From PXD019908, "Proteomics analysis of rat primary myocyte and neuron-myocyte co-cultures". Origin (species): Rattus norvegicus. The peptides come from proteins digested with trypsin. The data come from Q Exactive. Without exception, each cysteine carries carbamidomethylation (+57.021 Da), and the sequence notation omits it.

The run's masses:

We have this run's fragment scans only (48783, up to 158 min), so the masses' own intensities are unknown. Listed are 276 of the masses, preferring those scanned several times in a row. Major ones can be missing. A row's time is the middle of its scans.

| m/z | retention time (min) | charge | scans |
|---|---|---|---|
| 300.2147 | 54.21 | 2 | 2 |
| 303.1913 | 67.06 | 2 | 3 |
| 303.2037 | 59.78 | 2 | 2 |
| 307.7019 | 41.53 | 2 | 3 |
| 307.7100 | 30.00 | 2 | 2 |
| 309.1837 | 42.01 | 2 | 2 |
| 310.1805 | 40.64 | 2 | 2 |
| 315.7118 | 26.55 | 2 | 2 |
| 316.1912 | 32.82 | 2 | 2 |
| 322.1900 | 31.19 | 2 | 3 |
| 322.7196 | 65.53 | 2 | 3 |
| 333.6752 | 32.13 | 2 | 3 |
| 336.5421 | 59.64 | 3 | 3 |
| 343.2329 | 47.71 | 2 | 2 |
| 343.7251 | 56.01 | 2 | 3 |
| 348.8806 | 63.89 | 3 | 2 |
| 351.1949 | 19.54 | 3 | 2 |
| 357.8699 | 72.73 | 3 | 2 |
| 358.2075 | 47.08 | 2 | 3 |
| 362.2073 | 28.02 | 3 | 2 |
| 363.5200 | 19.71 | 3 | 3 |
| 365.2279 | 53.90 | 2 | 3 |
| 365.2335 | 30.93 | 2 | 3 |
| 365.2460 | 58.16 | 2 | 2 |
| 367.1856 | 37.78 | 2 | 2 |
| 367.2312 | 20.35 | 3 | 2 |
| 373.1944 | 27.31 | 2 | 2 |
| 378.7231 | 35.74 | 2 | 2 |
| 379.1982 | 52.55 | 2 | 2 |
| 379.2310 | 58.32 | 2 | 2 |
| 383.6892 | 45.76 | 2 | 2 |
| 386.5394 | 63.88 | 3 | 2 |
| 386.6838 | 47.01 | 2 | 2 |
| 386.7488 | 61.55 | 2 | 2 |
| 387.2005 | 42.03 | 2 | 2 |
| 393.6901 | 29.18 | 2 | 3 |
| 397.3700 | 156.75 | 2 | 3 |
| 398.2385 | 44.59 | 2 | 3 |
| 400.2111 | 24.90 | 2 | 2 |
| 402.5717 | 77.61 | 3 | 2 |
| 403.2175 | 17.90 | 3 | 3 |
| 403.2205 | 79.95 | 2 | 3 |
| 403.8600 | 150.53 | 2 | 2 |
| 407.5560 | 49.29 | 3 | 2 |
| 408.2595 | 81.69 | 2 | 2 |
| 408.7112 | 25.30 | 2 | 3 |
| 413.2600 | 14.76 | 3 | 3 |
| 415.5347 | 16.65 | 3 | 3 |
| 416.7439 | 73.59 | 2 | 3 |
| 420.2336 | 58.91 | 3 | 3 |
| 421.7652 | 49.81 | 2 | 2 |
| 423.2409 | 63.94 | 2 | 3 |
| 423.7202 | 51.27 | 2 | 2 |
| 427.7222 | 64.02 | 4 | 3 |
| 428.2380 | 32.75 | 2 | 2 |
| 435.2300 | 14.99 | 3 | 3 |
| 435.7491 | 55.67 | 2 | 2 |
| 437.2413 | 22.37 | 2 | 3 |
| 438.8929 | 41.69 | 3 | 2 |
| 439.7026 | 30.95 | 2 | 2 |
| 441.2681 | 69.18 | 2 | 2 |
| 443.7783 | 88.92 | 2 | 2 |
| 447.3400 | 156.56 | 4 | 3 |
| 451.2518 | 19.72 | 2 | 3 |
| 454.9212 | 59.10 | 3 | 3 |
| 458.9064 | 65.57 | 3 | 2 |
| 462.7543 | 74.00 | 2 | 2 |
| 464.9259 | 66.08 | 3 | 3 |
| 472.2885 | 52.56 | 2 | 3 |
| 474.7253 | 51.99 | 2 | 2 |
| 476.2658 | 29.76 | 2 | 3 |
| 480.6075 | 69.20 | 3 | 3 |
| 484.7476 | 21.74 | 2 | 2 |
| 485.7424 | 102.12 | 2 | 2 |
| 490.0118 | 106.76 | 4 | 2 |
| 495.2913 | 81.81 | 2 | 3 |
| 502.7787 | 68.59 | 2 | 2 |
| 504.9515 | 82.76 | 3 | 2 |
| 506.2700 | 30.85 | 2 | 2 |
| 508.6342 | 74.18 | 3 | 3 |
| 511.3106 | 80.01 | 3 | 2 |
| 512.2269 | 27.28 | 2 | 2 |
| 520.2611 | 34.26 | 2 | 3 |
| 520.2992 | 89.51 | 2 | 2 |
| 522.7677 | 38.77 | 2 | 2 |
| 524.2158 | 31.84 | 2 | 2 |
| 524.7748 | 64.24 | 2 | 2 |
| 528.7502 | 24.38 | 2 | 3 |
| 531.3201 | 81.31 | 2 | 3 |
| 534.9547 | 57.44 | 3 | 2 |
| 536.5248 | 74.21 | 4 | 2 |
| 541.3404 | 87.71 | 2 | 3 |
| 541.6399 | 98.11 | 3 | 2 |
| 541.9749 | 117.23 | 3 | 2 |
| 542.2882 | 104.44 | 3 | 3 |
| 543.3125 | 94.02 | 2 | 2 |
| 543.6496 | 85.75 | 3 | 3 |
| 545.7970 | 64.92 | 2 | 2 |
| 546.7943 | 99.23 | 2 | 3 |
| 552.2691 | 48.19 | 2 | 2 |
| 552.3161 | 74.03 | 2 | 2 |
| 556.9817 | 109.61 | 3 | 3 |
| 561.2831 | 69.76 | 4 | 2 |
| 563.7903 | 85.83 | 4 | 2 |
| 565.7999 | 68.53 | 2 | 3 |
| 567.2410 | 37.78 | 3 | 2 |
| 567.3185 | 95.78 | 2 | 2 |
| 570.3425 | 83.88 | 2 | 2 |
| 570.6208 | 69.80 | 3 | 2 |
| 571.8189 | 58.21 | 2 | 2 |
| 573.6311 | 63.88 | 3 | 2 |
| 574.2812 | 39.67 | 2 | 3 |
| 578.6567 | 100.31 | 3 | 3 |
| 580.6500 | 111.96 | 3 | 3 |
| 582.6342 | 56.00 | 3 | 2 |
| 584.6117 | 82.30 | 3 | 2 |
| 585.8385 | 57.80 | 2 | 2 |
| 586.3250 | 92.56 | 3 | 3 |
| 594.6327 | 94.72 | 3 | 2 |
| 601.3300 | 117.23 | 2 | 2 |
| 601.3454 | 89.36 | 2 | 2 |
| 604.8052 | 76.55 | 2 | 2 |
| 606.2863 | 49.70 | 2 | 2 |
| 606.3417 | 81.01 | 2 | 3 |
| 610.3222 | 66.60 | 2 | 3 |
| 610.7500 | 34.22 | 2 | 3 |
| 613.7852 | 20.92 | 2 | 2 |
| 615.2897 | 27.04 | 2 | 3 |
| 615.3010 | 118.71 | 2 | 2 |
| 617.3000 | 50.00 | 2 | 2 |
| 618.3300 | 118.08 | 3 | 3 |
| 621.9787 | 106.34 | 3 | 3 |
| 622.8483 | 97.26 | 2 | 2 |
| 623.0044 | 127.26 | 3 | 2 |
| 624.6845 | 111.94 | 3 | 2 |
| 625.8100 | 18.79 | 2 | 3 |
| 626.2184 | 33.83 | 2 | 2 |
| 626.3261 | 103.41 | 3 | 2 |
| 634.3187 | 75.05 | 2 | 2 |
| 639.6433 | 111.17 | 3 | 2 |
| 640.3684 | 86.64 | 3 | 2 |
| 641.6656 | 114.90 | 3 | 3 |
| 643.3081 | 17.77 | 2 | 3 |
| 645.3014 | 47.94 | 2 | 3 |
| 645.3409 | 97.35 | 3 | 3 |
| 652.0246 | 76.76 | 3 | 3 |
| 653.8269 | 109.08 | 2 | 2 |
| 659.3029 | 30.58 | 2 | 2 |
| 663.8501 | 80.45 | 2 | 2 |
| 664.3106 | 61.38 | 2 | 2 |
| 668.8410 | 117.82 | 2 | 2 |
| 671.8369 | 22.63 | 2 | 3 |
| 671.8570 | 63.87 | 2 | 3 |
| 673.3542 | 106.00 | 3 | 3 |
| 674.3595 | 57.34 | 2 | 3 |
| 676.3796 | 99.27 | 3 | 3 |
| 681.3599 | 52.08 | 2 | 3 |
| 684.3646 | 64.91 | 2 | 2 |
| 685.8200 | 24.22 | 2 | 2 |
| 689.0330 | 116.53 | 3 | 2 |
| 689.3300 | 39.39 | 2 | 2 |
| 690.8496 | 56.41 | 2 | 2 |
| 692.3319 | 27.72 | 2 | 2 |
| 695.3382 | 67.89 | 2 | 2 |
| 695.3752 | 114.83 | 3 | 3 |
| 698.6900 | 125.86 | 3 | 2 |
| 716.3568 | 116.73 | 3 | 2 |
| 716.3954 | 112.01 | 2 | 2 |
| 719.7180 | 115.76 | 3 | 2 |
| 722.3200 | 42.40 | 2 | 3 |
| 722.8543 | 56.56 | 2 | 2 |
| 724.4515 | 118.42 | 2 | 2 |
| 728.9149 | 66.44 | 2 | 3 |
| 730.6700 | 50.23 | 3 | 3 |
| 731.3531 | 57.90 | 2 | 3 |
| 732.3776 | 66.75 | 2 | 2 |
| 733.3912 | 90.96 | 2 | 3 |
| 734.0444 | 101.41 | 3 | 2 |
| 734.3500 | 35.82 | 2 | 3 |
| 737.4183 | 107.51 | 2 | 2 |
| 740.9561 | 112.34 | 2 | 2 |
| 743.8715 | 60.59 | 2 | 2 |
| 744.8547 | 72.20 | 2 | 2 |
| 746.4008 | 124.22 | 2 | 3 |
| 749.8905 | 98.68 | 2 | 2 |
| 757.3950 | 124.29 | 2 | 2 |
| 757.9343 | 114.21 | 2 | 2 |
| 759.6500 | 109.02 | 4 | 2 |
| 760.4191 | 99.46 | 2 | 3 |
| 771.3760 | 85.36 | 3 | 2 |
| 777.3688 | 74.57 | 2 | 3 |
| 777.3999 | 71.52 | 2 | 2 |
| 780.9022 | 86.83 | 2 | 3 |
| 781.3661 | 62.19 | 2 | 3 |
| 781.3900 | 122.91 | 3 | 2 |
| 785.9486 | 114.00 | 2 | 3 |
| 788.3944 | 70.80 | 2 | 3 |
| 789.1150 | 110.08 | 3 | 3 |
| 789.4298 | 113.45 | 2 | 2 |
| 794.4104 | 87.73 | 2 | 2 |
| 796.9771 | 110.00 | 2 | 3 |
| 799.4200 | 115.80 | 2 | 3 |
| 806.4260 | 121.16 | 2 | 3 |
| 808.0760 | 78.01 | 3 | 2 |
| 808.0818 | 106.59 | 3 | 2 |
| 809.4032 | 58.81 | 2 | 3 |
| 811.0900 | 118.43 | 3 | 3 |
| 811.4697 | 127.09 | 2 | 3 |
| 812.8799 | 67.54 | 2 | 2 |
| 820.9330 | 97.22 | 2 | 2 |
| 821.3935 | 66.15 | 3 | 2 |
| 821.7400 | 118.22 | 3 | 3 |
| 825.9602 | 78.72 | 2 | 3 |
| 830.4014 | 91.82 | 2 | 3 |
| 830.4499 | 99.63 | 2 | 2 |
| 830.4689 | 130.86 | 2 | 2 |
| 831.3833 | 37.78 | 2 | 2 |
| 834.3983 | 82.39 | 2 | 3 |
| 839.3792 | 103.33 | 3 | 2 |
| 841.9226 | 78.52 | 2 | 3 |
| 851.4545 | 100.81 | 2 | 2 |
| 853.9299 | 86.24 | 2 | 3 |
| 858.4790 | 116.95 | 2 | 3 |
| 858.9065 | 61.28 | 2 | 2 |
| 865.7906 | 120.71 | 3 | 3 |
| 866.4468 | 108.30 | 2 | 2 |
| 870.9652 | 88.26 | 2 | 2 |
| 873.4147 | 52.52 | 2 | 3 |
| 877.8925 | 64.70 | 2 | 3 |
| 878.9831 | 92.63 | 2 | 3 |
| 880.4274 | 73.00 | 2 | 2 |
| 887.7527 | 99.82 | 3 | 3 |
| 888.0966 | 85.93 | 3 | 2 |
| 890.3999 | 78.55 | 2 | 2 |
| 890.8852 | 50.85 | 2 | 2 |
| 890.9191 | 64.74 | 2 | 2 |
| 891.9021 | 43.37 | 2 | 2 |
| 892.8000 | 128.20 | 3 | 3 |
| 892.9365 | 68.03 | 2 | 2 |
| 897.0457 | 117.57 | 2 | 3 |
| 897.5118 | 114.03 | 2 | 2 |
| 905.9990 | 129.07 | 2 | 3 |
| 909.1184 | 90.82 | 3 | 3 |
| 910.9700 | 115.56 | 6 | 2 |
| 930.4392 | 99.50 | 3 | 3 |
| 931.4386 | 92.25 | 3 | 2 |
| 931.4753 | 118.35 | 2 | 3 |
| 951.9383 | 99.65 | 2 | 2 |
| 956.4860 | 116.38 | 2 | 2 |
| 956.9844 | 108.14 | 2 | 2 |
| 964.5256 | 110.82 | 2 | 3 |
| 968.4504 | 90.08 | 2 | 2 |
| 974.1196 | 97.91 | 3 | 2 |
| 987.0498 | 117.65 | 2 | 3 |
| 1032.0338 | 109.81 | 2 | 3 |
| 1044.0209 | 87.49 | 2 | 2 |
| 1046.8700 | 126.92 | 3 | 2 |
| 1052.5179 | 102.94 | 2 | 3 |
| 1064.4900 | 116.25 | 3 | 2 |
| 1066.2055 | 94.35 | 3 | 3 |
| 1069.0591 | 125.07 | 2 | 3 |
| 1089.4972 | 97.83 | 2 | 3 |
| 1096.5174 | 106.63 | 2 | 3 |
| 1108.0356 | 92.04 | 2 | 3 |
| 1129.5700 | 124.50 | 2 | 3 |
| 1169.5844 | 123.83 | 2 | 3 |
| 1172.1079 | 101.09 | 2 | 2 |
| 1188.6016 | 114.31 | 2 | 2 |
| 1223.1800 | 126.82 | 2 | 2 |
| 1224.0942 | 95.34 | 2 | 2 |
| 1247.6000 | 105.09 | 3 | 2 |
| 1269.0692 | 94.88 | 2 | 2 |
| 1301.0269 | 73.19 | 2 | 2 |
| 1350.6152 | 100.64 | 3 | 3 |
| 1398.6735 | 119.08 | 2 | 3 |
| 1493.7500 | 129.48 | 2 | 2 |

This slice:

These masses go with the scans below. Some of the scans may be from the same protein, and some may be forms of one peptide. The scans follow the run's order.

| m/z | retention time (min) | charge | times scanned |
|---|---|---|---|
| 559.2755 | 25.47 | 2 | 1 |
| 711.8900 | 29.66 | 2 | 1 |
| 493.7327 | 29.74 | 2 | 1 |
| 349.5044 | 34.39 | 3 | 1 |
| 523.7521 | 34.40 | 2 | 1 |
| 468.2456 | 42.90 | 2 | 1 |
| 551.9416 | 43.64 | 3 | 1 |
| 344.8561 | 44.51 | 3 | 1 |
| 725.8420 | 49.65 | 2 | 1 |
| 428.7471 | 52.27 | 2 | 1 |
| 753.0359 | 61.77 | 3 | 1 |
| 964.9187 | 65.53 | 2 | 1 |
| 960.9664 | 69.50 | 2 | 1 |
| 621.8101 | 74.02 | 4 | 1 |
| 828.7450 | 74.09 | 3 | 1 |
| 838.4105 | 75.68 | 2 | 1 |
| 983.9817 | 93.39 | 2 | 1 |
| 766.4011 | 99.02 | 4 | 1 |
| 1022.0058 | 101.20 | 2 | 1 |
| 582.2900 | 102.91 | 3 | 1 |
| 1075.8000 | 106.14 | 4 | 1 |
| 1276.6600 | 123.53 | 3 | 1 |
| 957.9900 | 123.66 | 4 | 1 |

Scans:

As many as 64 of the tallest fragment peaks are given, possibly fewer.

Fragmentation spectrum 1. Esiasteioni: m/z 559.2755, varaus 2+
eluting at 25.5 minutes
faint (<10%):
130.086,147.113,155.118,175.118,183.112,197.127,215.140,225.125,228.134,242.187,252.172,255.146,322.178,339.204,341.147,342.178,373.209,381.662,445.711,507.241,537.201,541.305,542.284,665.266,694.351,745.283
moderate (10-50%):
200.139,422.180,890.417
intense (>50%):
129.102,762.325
Ion assignments: 175.118 is y1 +R, 422.180 is y3 +SC, 665.266 is y5 +QD, 762.325 is y6 +P, 381.662 is y6++, 890.417 is y7 +K, 445.711 is y7++, 228.134 is b2 +NL, 339.204 is b3-NH3, 200.139 is a2, 242.187 is int LK, 341.147 is int PQD
Leading candidate: NLKPQDSCR 99%

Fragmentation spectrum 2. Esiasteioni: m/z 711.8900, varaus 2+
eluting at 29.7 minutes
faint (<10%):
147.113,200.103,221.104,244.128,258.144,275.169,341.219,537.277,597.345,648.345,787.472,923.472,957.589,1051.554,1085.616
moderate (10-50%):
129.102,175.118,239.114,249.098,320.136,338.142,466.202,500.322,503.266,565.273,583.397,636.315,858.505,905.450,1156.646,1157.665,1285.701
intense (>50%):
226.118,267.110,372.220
Ion assignments: 147.113 is y1 +K, 275.169 is y2 +Q, 372.220 is y3 +P, 500.322 is y4 +K, 787.472 is y7 +TSV, 858.505 is y8 +A, 957.589 is y9 +V, 1085.616 is y10 +Q, 1156.646 is y11 +A, 1285.701 is y12 +E, 267.110 is b2 +HE, 338.142 is b3 +A, 466.202 is b4 +Q, 565.273 is b5 +V, 636.315 is b6 +A, 923.472 is b9 +TSV, 1051.554 is b10 +K, 129.102 is y1-H2O, 258.144 is y2-NH3, 249.098 is b2-H2O, 320.136 is b3-H2O, 905.450 is b9-H2O, 239.114 is a2, 537.277 is a5, 200.103 is int AQ, 226.118 is int PQ
Leading candidate: HEAQVATSVKPQK 99%

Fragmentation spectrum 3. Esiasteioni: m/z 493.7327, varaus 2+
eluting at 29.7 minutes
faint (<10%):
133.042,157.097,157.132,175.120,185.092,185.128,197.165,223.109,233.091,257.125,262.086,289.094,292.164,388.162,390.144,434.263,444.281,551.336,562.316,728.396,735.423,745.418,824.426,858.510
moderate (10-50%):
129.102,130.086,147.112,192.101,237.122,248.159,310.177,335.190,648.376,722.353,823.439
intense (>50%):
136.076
Ion assignments: 147.112 is y1 +K, 248.159 is y2 +T, 335.190 is y3 +S, 434.263 is y4 +V, 562.316 is y5 +Q, 722.353 is y6 +C, 129.102 is y1-H2O, 130.086 is y1-NH3, 237.122 is a2, 262.086 is int TC, 289.094 is int CQ, 388.162 is int CQV, 390.144 is int TCQ, 133.042 is Imm-C(cam), 136.076 is Imm-Y
Leading candidate: YTCQVSTK 99%

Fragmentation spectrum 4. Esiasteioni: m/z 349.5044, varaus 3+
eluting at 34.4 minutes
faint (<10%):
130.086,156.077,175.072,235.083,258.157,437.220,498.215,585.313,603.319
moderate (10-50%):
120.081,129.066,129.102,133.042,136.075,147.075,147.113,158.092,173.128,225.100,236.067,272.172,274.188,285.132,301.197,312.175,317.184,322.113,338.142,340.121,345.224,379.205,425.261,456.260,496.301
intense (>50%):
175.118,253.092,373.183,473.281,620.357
Ion assignments: 175.118 is y1 +R, 274.188 is y2 +V, 345.224 is y3 +A, 473.281 is y4 +Q, 620.357 is y5 +F, 379.205 is y6++ +H, 175.072 is b2 +SS, 158.092 is y1-NH3, 456.260 is y4-NH3, 603.319 is y5-NH3, 147.075 is a2, 225.100 is int DH-CO, 253.092 is int DH, 285.132 is int HF, 120.081 is Imm-F
Leading candidate: SSDHFQAVR 99%

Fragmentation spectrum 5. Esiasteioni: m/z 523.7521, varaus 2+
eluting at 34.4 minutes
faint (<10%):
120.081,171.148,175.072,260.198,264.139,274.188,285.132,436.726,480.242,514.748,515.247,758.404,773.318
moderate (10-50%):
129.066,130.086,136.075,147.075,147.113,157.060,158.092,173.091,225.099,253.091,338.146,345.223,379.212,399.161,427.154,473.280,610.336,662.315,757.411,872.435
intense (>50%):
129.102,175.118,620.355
Same neutral mass as scan 4, in a different charge state and at about the same time. Recurring here: that scan's b2, y1, y2, y3, y4, y5 and y6++.
Ion assignments: 175.118 is y1 +R, 274.188 is y2 +V, 345.223 is y3 +A, 473.280 is y4 +Q, 620.355 is y5 +F, 757.411 is y6 +H, 379.212 is y6++, 872.435 is y7 +D, 436.726 is y7++, 480.242 is y8++ +S, 175.072 is b2 +SS, 427.154 is b4 +DH, 773.318 is b7 +FQA, 158.092 is y1-NH3, 157.060 is b2-H2O, 147.075 is a2, 399.161 is a4, 514.748 is precursor-H2O++, 515.247 is precursor-NH3++, 225.099 is int DH-CO, 253.091 is int DH, 285.132 is int HF, 120.081 is Imm-F
Leading candidate: SSDHFQAVR 99%

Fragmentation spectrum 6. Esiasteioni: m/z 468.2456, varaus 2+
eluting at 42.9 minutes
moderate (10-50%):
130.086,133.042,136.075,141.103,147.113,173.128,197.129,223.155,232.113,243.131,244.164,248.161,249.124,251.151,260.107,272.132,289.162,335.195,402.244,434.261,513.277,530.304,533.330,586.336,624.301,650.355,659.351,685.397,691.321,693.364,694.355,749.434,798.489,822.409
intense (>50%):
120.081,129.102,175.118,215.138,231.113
Ion assignments: 147.113 is y1 +K, 248.161 is y2 +T, 335.195 is y3 +S, 434.261 is y4 +V, 533.330 is y5 +V, 693.364 is y6 +C, 822.409 is y7 +E, 243.131 is b2 +LE, 129.102 is y1-H2O, 130.086 is y1-NH3, 215.138 is a2, 133.042 is Imm-C(cam)
Leading candidate: LECVVSTK 99%

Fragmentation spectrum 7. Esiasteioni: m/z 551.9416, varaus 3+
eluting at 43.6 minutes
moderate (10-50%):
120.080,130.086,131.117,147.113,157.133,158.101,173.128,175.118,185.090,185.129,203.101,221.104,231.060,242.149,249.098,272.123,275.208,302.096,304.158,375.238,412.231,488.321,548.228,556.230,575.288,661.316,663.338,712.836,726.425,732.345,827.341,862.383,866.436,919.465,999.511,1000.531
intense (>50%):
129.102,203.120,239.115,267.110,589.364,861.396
Ion assignments: 175.118 is y1 +R, 375.238 is y3 +TV, 488.321 is y4 +L, 589.364 is y5 +T, 726.425 is y6 +H, 999.511 is y9 +GDT, 267.110 is b2 +HE, 556.230 is b5 +TTS, 827.341 is b8 +VGD, 249.098 is b2-H2O, 239.115 is a2, 272.123 is int VGD
Leading candidate: HETTSVGDTHTLTVR 99%

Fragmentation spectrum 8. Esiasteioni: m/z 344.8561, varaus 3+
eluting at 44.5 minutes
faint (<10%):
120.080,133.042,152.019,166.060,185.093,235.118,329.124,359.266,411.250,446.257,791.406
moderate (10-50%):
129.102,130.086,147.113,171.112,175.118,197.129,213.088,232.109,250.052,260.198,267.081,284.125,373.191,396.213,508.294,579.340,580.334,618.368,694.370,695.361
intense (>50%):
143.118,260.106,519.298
Ion assignments: 175.118 is y1 +R, 411.250 is y3 +HV, 508.294 is y4 +P, 579.340 is y5 +A, 694.370 is y6 +D, 791.406 is y7 +P, 396.213 is y7++, 171.112 is b2 +LG, 143.118 is a2, 284.125 is int APD
Leading candidate: LGAPDAPHVR 99%

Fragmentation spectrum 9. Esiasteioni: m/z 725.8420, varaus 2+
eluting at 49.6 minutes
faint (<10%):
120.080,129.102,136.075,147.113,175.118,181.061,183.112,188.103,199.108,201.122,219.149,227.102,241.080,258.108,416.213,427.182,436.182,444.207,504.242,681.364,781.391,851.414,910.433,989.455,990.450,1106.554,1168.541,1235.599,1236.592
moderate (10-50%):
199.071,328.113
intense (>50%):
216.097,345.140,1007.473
Ion assignments: 175.118 is y1 +R, 781.391 is y7, 910.433 is y8 +E, 1007.473 is y9 +P, 504.242 is y9++, 1106.554 is y10 +V, 1235.599 is y11 +E, 216.097 is b2 +SQ, 345.140 is b3 +E, 444.207 is b4 +V, 989.455 is y9-H2O, 990.450 is y9-NH3, 199.071 is b2-NH3, 328.113 is b3-NH3, 427.182 is b4-NH3, 188.103 is a2, 416.213 is a4, 183.112 is int TV-H2O, 199.108 is int PE-CO, 201.122 is int TV, 227.102 is int PE, 258.108 is int QE
Leading candidate: SQEVPESSTVTMR 99%

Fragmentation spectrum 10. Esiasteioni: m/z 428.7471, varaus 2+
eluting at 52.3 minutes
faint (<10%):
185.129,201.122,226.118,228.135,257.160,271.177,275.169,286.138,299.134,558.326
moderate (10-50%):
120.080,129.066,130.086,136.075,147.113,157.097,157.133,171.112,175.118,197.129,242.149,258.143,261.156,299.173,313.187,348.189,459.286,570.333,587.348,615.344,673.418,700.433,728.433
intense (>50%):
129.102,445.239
Ion assignments: 147.113 is y1 +K, 261.156 is y2 +N, 348.189 is y3 +S, 445.239 is y4 +P, 558.326 is y5 +L, 615.344 is y6 +G, 728.433 is y7 +L, 129.066 is b2 +GA, 242.149 is b3 +L, 299.173 is b4 +G, 129.102 is y1-H2O, 130.086 is y1-NH3, 271.177 is a4, 157.133 is int AL-CO, 171.112 is int LG, 185.129 is int AL, 299.134 is int PSN
Leading candidate: GALGLPSNK 99%

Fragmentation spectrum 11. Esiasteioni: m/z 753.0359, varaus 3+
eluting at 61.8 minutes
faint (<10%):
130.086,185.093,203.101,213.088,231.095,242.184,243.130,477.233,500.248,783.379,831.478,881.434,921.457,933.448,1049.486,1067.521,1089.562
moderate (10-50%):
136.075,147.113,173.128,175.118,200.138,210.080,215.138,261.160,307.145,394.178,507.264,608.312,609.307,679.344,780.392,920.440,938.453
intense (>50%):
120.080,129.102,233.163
Ion assignments: 147.113 is y1 +K, 307.145 is y2 +C, 394.178 is y3 +S, 507.264 is y4 +L, 608.312 is y5 +T, 679.344 is y6 +A, 780.392 is y7 +T, 881.434 is y8 +T, 938.453 is y9 +G, 1067.521 is y10 +E, 261.160 is b2 +FI, 477.233 is b4 +ES, 1089.562 is b10, 129.102 is y1-H2O, 130.086 is y1-NH3, 920.440 is y9-H2O, 1049.486 is y10-H2O, 233.163 is a2, 185.093 is int TT-H2O, 203.101 is int TT, 215.138 is int TL, 120.080 is Imm-F
Leading candidate: FIESLKNEGATEGTTATLSCK 99%

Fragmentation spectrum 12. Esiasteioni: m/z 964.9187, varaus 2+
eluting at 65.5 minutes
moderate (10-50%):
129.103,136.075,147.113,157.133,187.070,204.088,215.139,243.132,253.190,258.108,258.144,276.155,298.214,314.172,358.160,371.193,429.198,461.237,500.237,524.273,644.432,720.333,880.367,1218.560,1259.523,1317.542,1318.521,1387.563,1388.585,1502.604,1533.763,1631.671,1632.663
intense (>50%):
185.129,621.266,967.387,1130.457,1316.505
Ion assignments: 147.113 is y1 +K, 276.155 is y2 +E, 461.237 is y4 +GQ, 621.266 is y5 +C, 720.333 is y6 +V, 880.367 is y7 +C, 967.387 is y8 +S, 1130.457 is y9 +Y, 1259.523 is y10 +E, 1316.505 is y11 +G, 1387.563 is y12 +A, 1502.604 is y13 +D, 185.129 is b2 +LA, 298.214 is b3 +L, 129.103 is y1-H2O, 258.144 is y2-H2O, 524.273 is b5-H2O, 157.133 is a2, 187.070 is int DA, 215.139 is int LE-CO, 243.132 is int LE, 258.108 is int QE, 314.172 is int ALE, 358.160 is int LED, 429.198 is int ALED, 136.075 is Imm-Y
Leading candidate: LALEDAGEYSCVCGQEK 99%

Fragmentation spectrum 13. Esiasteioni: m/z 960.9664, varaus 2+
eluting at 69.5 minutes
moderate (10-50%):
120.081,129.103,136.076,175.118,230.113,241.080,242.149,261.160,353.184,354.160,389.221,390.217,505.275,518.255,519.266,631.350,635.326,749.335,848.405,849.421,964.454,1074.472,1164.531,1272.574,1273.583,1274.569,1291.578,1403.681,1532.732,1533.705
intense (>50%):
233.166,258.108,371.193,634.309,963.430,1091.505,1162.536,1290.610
Ion assignments: 175.118 is y1 +R, 505.275 is y5, 634.309 is y6 +E, 749.335 is y7 +D, 848.405 is y8 +V, 963.430 is y9 +D, 1091.505 is y10 +Q, 1162.536 is y11 +A, 1290.610 is y12 +Q, 1403.681 is y13 +L, 1532.732 is y14 +E, 261.160 is b2 +FL, 389.221 is b3 +Q, 518.255 is b4 +E, 631.350 is b5 +L, 1074.472 is y10-NH3, 1272.574 is y12-H2O, 1273.583 is y12-NH3, 233.166 is a2, 230.113 is int QE-CO, 242.149 is int LQ, 258.108 is int QE, 353.184 is int LQE-H2O, 371.193 is int LQE, 120.081 is Imm-F
Leading candidate: FLQELQAQDVDEGTTAR 99%

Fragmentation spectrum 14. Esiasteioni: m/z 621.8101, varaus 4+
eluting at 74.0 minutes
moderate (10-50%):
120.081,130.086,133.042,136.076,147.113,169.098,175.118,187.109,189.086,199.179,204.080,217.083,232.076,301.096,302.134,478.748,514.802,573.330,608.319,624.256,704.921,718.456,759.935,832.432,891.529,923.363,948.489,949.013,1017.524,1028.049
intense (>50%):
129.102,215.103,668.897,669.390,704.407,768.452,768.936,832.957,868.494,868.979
Ion assignments: 175.118 is y1 +R, 573.330 is y5, 668.897 is y11++, 704.407 is y12++ +A, 768.452 is y13++ +Q, 832.957 is y14++ +E, 868.494 is y15++ +A, 948.489 is y16++ +C, 215.103 is b2 +VD, 302.134 is b3 +S, 759.935 is y13-NH3++, 187.109 is a2, 169.098 is int AP, 189.086 is int TS, 204.080 is int CA-CO, 217.083 is int SE, 232.076 is int CA, 120.081 is Imm-F, 133.042 is Imm-C(cam)
Leading candidate: VDSEGTCAEQAPHFLLRPTSIR 90%

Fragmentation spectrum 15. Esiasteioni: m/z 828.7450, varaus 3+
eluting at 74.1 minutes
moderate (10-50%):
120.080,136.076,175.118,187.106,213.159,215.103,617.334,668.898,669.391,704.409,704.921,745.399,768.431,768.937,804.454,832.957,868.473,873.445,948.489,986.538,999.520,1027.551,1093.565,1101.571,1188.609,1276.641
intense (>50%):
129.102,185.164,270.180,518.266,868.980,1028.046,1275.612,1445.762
Same neutral mass as scan 14, in a different charge state and at about the same time. Recurring here: scan 14's b2, y1, y11++, y12++, y14++ and y16++.
Ion assignments: 175.118 is y1 +R, 668.898 is y11++, 704.409 is y12++ +A, 768.431 is y13++ +Q, 832.957 is y14++ +E, 868.473 is y15++ +A, 948.489 is y16++ +C, 215.103 is b2 +VD, 187.106 is a2, 120.080 is Imm-F, 768.937 is y13++ M+1, 868.980 is y15++ M+1
Leading candidate: VDSEGTCAEQAPHFLLRPTSIR 90%
Apparently also in the isolation window: VIGLSSDLQQVGGASAR, 2+, precursor 829.45. Ions: 213.159 is b2, 270.180 is b3, 518.266 is y6, 617.334 is y7, 873.445 is y9, 1275.612 is y13

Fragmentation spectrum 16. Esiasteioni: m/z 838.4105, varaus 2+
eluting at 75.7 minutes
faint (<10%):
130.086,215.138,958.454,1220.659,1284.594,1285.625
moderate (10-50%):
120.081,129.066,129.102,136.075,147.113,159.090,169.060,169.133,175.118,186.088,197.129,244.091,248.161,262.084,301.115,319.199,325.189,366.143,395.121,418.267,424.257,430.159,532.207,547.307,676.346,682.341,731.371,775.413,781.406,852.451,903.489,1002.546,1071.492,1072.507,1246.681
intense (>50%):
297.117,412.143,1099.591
Ion assignments: 147.113 is y1 +K, 248.161 is y2 +T, 319.199 is y3 +A, 418.267 is y4 +V, 547.307 is y5 +E, 676.346 is y6 +E, 775.413 is y7 +V, 903.489 is y8 +Q, 1002.546 is y9 +V, 1099.591 is y10 +P, 1246.681 is y11 +F, 430.159 is b4, 129.102 is y1-H2O, 130.086 is y1-NH3, 169.060 is b2-H2O, 297.117 is b3-H2O, 412.143 is b4-H2O, 169.133 is int PV-CO, 186.088 is int GQ, 197.129 is int PV, 244.091 is int QD, 301.115 is int GQD, 325.189 is int PVQ, 424.257 is int PVQV, 682.341 is int PVQVEE, 120.081 is Imm-F
Leading candidate: EGQDFPVQVEEVATK 99%

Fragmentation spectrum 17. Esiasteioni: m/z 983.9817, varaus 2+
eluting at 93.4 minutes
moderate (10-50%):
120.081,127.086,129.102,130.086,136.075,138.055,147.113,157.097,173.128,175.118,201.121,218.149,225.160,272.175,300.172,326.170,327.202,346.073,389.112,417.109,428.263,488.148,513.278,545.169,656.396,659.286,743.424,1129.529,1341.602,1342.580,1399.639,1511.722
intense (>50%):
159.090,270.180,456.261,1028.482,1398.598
Ion assignments: 147.113 is y1 +K, 1028.482 is y10, 1129.529 is y11 +T, 1341.602 is y13 +PD, 1398.598 is y14 +G, 1511.722 is y15 +I, 157.097 is b2 +GV, 270.180 is b3 +L, 456.261 is b4 +W, 130.086 is y1-NH3, 129.102 is a2, 428.263 is a4, 272.175 is int LW-CO, 300.172 is int LW, 136.075 is Imm-Y, 159.090 is Imm-W
Leading candidate: GVLWIGPDTPGYTMASSSK 90%

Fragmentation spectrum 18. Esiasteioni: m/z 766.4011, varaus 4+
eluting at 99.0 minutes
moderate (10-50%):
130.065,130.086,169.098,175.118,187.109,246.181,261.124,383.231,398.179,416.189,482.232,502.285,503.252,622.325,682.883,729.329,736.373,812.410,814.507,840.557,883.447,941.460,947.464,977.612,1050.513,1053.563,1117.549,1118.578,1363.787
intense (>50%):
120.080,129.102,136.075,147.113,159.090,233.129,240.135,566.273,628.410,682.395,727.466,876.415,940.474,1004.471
Ion assignments: 147.113 is y1 +K, 246.181 is y2 +V, 628.410 is y6, 727.466 is y7 +V, 840.557 is y8 +L, 977.612 is y9 +H, 1363.787 is y13, 682.395 is y13++, 187.109 is b2 +VS, 622.325 is b6, 1050.513 is b10, 812.410 is b22+++, 129.102 is y1-H2O, 130.086 is y1-NH3, 169.098 is b2-H2O, 240.135 is b3-H2O, 233.129 is int PY-CO, 261.124 is int PY, 383.231 is int PTLA, 503.252 is int PYLE, 120.080 is Imm-F, 136.075 is Imm-Y
Leading candidate: VSAINHFGHSPYLEFPGTMHLVPTLAVK 90%

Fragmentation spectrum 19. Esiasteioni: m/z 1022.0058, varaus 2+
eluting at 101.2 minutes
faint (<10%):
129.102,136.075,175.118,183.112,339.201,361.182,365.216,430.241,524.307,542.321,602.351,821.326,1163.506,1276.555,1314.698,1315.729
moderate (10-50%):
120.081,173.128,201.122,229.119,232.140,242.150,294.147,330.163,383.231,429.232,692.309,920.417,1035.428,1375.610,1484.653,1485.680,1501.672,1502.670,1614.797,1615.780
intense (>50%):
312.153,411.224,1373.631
Ion assignments: 175.118 is y1 +R, 232.140 is y2 +G, 361.182 is y3 +E, 692.309 is y6 +AME, 920.417 is y8 +VE, 1035.428 is y9 +D, 1163.506 is y10 +Q, 1373.631 is y12 +PL, 1501.672 is y13 +Q, 1614.797 is y14 +I, 229.119 is b2 +EV, 330.163 is b3 +T, 429.232 is b4 +V, 542.321 is b5 +I, 1484.653 is y13-NH3, 312.153 is b3-H2O, 411.224 is b4-H2O, 524.307 is b5-H2O, 201.122 is a2, 242.150 is int IQ, 339.201 is int IQP, 1502.670 is y13 M+1
Leading candidate: EVTVIQPLQDVEAMEEGR 99%

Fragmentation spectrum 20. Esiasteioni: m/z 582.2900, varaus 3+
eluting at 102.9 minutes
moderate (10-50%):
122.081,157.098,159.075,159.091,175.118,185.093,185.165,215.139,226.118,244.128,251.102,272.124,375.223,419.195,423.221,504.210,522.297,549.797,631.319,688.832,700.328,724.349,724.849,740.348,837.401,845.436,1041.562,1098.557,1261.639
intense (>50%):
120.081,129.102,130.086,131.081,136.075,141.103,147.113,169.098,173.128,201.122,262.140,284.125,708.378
Ion assignments: 147.113 is y1 +K, 262.140 is y2 +D, 375.223 is y3 +L, 522.297 is y4 +F, 708.378 is y5 +W, 845.436 is y6 +H, 423.221 is y6++, 1041.562 is y8 +PV, 1098.557 is y9 +G, 549.797 is y9++, 1261.639 is y10 +Y, 631.319 is y10++, 688.832 is y11++ +D, 724.349 is y12++ +A, 201.122 is b2 +IS, 129.102 is y1-H2O, 130.086 is y1-NH3, 244.128 is y2-H2O, 173.128 is a2, 141.103 is int PA-CO, 157.098 is int SP-CO, 169.098 is int PA, 185.093 is int SP, 284.125 is int PAD, 504.210 is int PADYG, 120.081 is Imm-F, 136.075 is Imm-Y, 159.091 is Imm-W, 724.849 is y12++ M+1
Leading candidate: ISPADYGPVHWFLDK 90%

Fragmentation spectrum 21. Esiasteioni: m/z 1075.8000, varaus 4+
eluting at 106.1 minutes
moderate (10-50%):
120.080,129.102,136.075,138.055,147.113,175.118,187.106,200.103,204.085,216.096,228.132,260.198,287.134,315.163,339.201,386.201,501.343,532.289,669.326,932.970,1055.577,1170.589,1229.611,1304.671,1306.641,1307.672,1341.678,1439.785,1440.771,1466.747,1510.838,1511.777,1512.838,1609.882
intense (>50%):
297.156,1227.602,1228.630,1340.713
Ion assignments: 147.113 is y1 +K, 260.198 is y2 +L, 501.343 is y4 +LQ, 1055.577 is y9, 1170.589 is y10 +D, 1227.602 is y11 +G, 1340.713 is y12 +L, 1439.785 is y13 +V, 1609.882 is y15 +VA, 1304.671 is y24++, 187.106 is b2 +VS, 315.163 is b3 +Q, 386.201 is b4 +A, 129.102 is y1-H2O, 297.156 is b3-H2O, 200.103 is int QA, 216.096 is int SQ, 287.134 is int SQA, 339.201 is int PLQ
Leading candidate: VSQAGATDVQWHLQGLPLQSN[Deamidated]EVTEVAVLGDGCTHVLQLK isolated at M+1 45%; VSQAGATDVQWHLQGLPLQSNEVTEVAVLGDGCTHVLQLK isolated at M+2 30%; VSQAGATDVQWHLQGLPLQ[Deamidated]SNEVTEVAVLGDGCTHVLQLK isolated at M+1 10%; other 15%
The 1 Da shift has two readings: isotope or deamidation.

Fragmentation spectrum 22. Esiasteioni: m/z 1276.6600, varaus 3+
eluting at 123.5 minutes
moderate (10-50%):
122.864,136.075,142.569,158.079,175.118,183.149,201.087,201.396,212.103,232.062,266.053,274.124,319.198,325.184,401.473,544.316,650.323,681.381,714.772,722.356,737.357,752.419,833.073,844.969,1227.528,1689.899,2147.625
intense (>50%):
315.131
Ion assignments: 175.118 is y1 +R, 544.316 is y4 +LQQ, 681.381 is y5 +H, 752.419 is y6 +A, 844.969 is y16++, 201.087 is b2 +AE, 315.131 is b3 +N, 722.356 is b8-H2O
Leading candidate: AENPLGSASAAAALVVDSDAEAAGPPGTSVATLLAHLQQR isolated at M+1 60%; other 40%

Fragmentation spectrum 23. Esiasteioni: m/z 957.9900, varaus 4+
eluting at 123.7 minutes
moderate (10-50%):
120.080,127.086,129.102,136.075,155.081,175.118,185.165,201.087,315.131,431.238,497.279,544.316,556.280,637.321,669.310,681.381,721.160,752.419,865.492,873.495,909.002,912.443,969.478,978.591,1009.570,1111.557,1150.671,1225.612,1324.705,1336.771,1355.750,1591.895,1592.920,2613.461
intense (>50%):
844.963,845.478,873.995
Ion assignments: 175.118 is y1 +R, 431.238 is y3 +QQ, 544.316 is y4 +L, 681.381 is y5 +H, 752.419 is y6 +A, 865.492 is y7 +L, 978.591 is y8 +L, 1150.671 is y10 +AT, 1336.771 is y12 +SV, 1591.895 is y15 +PGT, 844.963 is y16++ +P, 873.495 is y17++ +G, 909.002 is y18++ +A, 201.087 is b2 +AE, 315.131 is b3 +N, 669.310 is b7, 969.478 is b11, 1111.557 is b13 +AA, 127.086 is int GP-CO, 155.081 is int GP, 873.995 is y17++ M+1
Leading candidate: AENPLGSASAAAALVVDSDAEAAGPPGTSVATLLAHLQQR isolated at M+2 90%

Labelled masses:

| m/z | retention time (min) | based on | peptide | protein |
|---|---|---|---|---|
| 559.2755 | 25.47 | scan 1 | NLKPQDSCR | Obscn |
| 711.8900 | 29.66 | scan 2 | HEAQVATSVKPQK | Obscn |
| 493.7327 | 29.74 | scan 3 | YTCQVSTK | Obscn |
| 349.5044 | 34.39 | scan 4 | SSDHFQAVR | Obscn |
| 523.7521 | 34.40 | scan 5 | SSDHFQAVR | Obscn |
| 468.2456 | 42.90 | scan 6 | LECVVSTK | Obscn |
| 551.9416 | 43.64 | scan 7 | HETTSVGDTHTLTVR | Obscn |
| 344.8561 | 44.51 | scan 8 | LGAPDAPHVR | Obscn |
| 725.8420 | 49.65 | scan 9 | SQEVPESSTVTMR | Obscn |
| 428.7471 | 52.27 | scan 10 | GALGLPSNK | Obscn |
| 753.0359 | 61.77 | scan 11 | FIESLKNEGATEGTTATLSCK | Obscn |
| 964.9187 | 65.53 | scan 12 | LALEDAGEYSCVCGQEK | Obscn |
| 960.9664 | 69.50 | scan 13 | FLQELQAQDVDEGTTAR | Obscn |
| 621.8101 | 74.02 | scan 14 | VDSEGTCAEQAPHFLLRPTSIR | Obscn |
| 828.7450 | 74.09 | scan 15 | VDSEGTCAEQAPHFLLRPTSIR | Obscn |
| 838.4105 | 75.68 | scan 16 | EGQDFPVQVEEVATK | Obscn |
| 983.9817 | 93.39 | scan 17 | GVLWIGPDTPGYTMASSSK | Obscn |
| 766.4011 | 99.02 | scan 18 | VSAINHFGHSPYLEFPGTMHLVPTLAVK | Obscn |
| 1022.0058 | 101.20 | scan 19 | EVTVIQPLQDVEAMEEGR | Obscn |
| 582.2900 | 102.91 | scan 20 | ISPADYGPVHWFLDK | Obscn |
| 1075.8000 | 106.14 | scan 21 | VSQAGATDVQWHLQGLPLQSN[Deamidated]EVTEVAVLGDGCTHVLQLK isolated at M+1 (uncertain) | Obscn |
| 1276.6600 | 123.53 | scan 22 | AENPLGSASAAAALVVDSDAEAAGPPGTSVATLLAHLQQR isolated at M+1 (uncertain) | Obscn, if the peptide is right |
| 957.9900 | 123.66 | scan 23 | AENPLGSASAAAALVVDSDAEAAGPPGTSVATLLAHLQQR isolated at M+2 | Obscn |

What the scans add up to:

- Scans 1, 2, 3, 4, 5, 6, 7, 8, 9, 10, 11, 12, 13, 14, 15, 16, 17, 18, 19, 20, 21 and 23: 20 peptides of Obscurin, cytoskeletal calmodulin and titin-interacting RhoGEF (Obscn, A0A0G2JUP3). These scans cover residues 98-119, 149-158, 185-224, 587-614, 697-705, 2131-2145, 2162-2176, 2922-2939, 3144-3152, 3393-3407, 3817-3837, 4212-4228, 4600-4612, 4771-4787, 4972-5011, 5194-5202, 5629-5641, 5711-5718, 5763-5770 and 6206-6224 of its 7408 residues. Scan 22 may belong here too.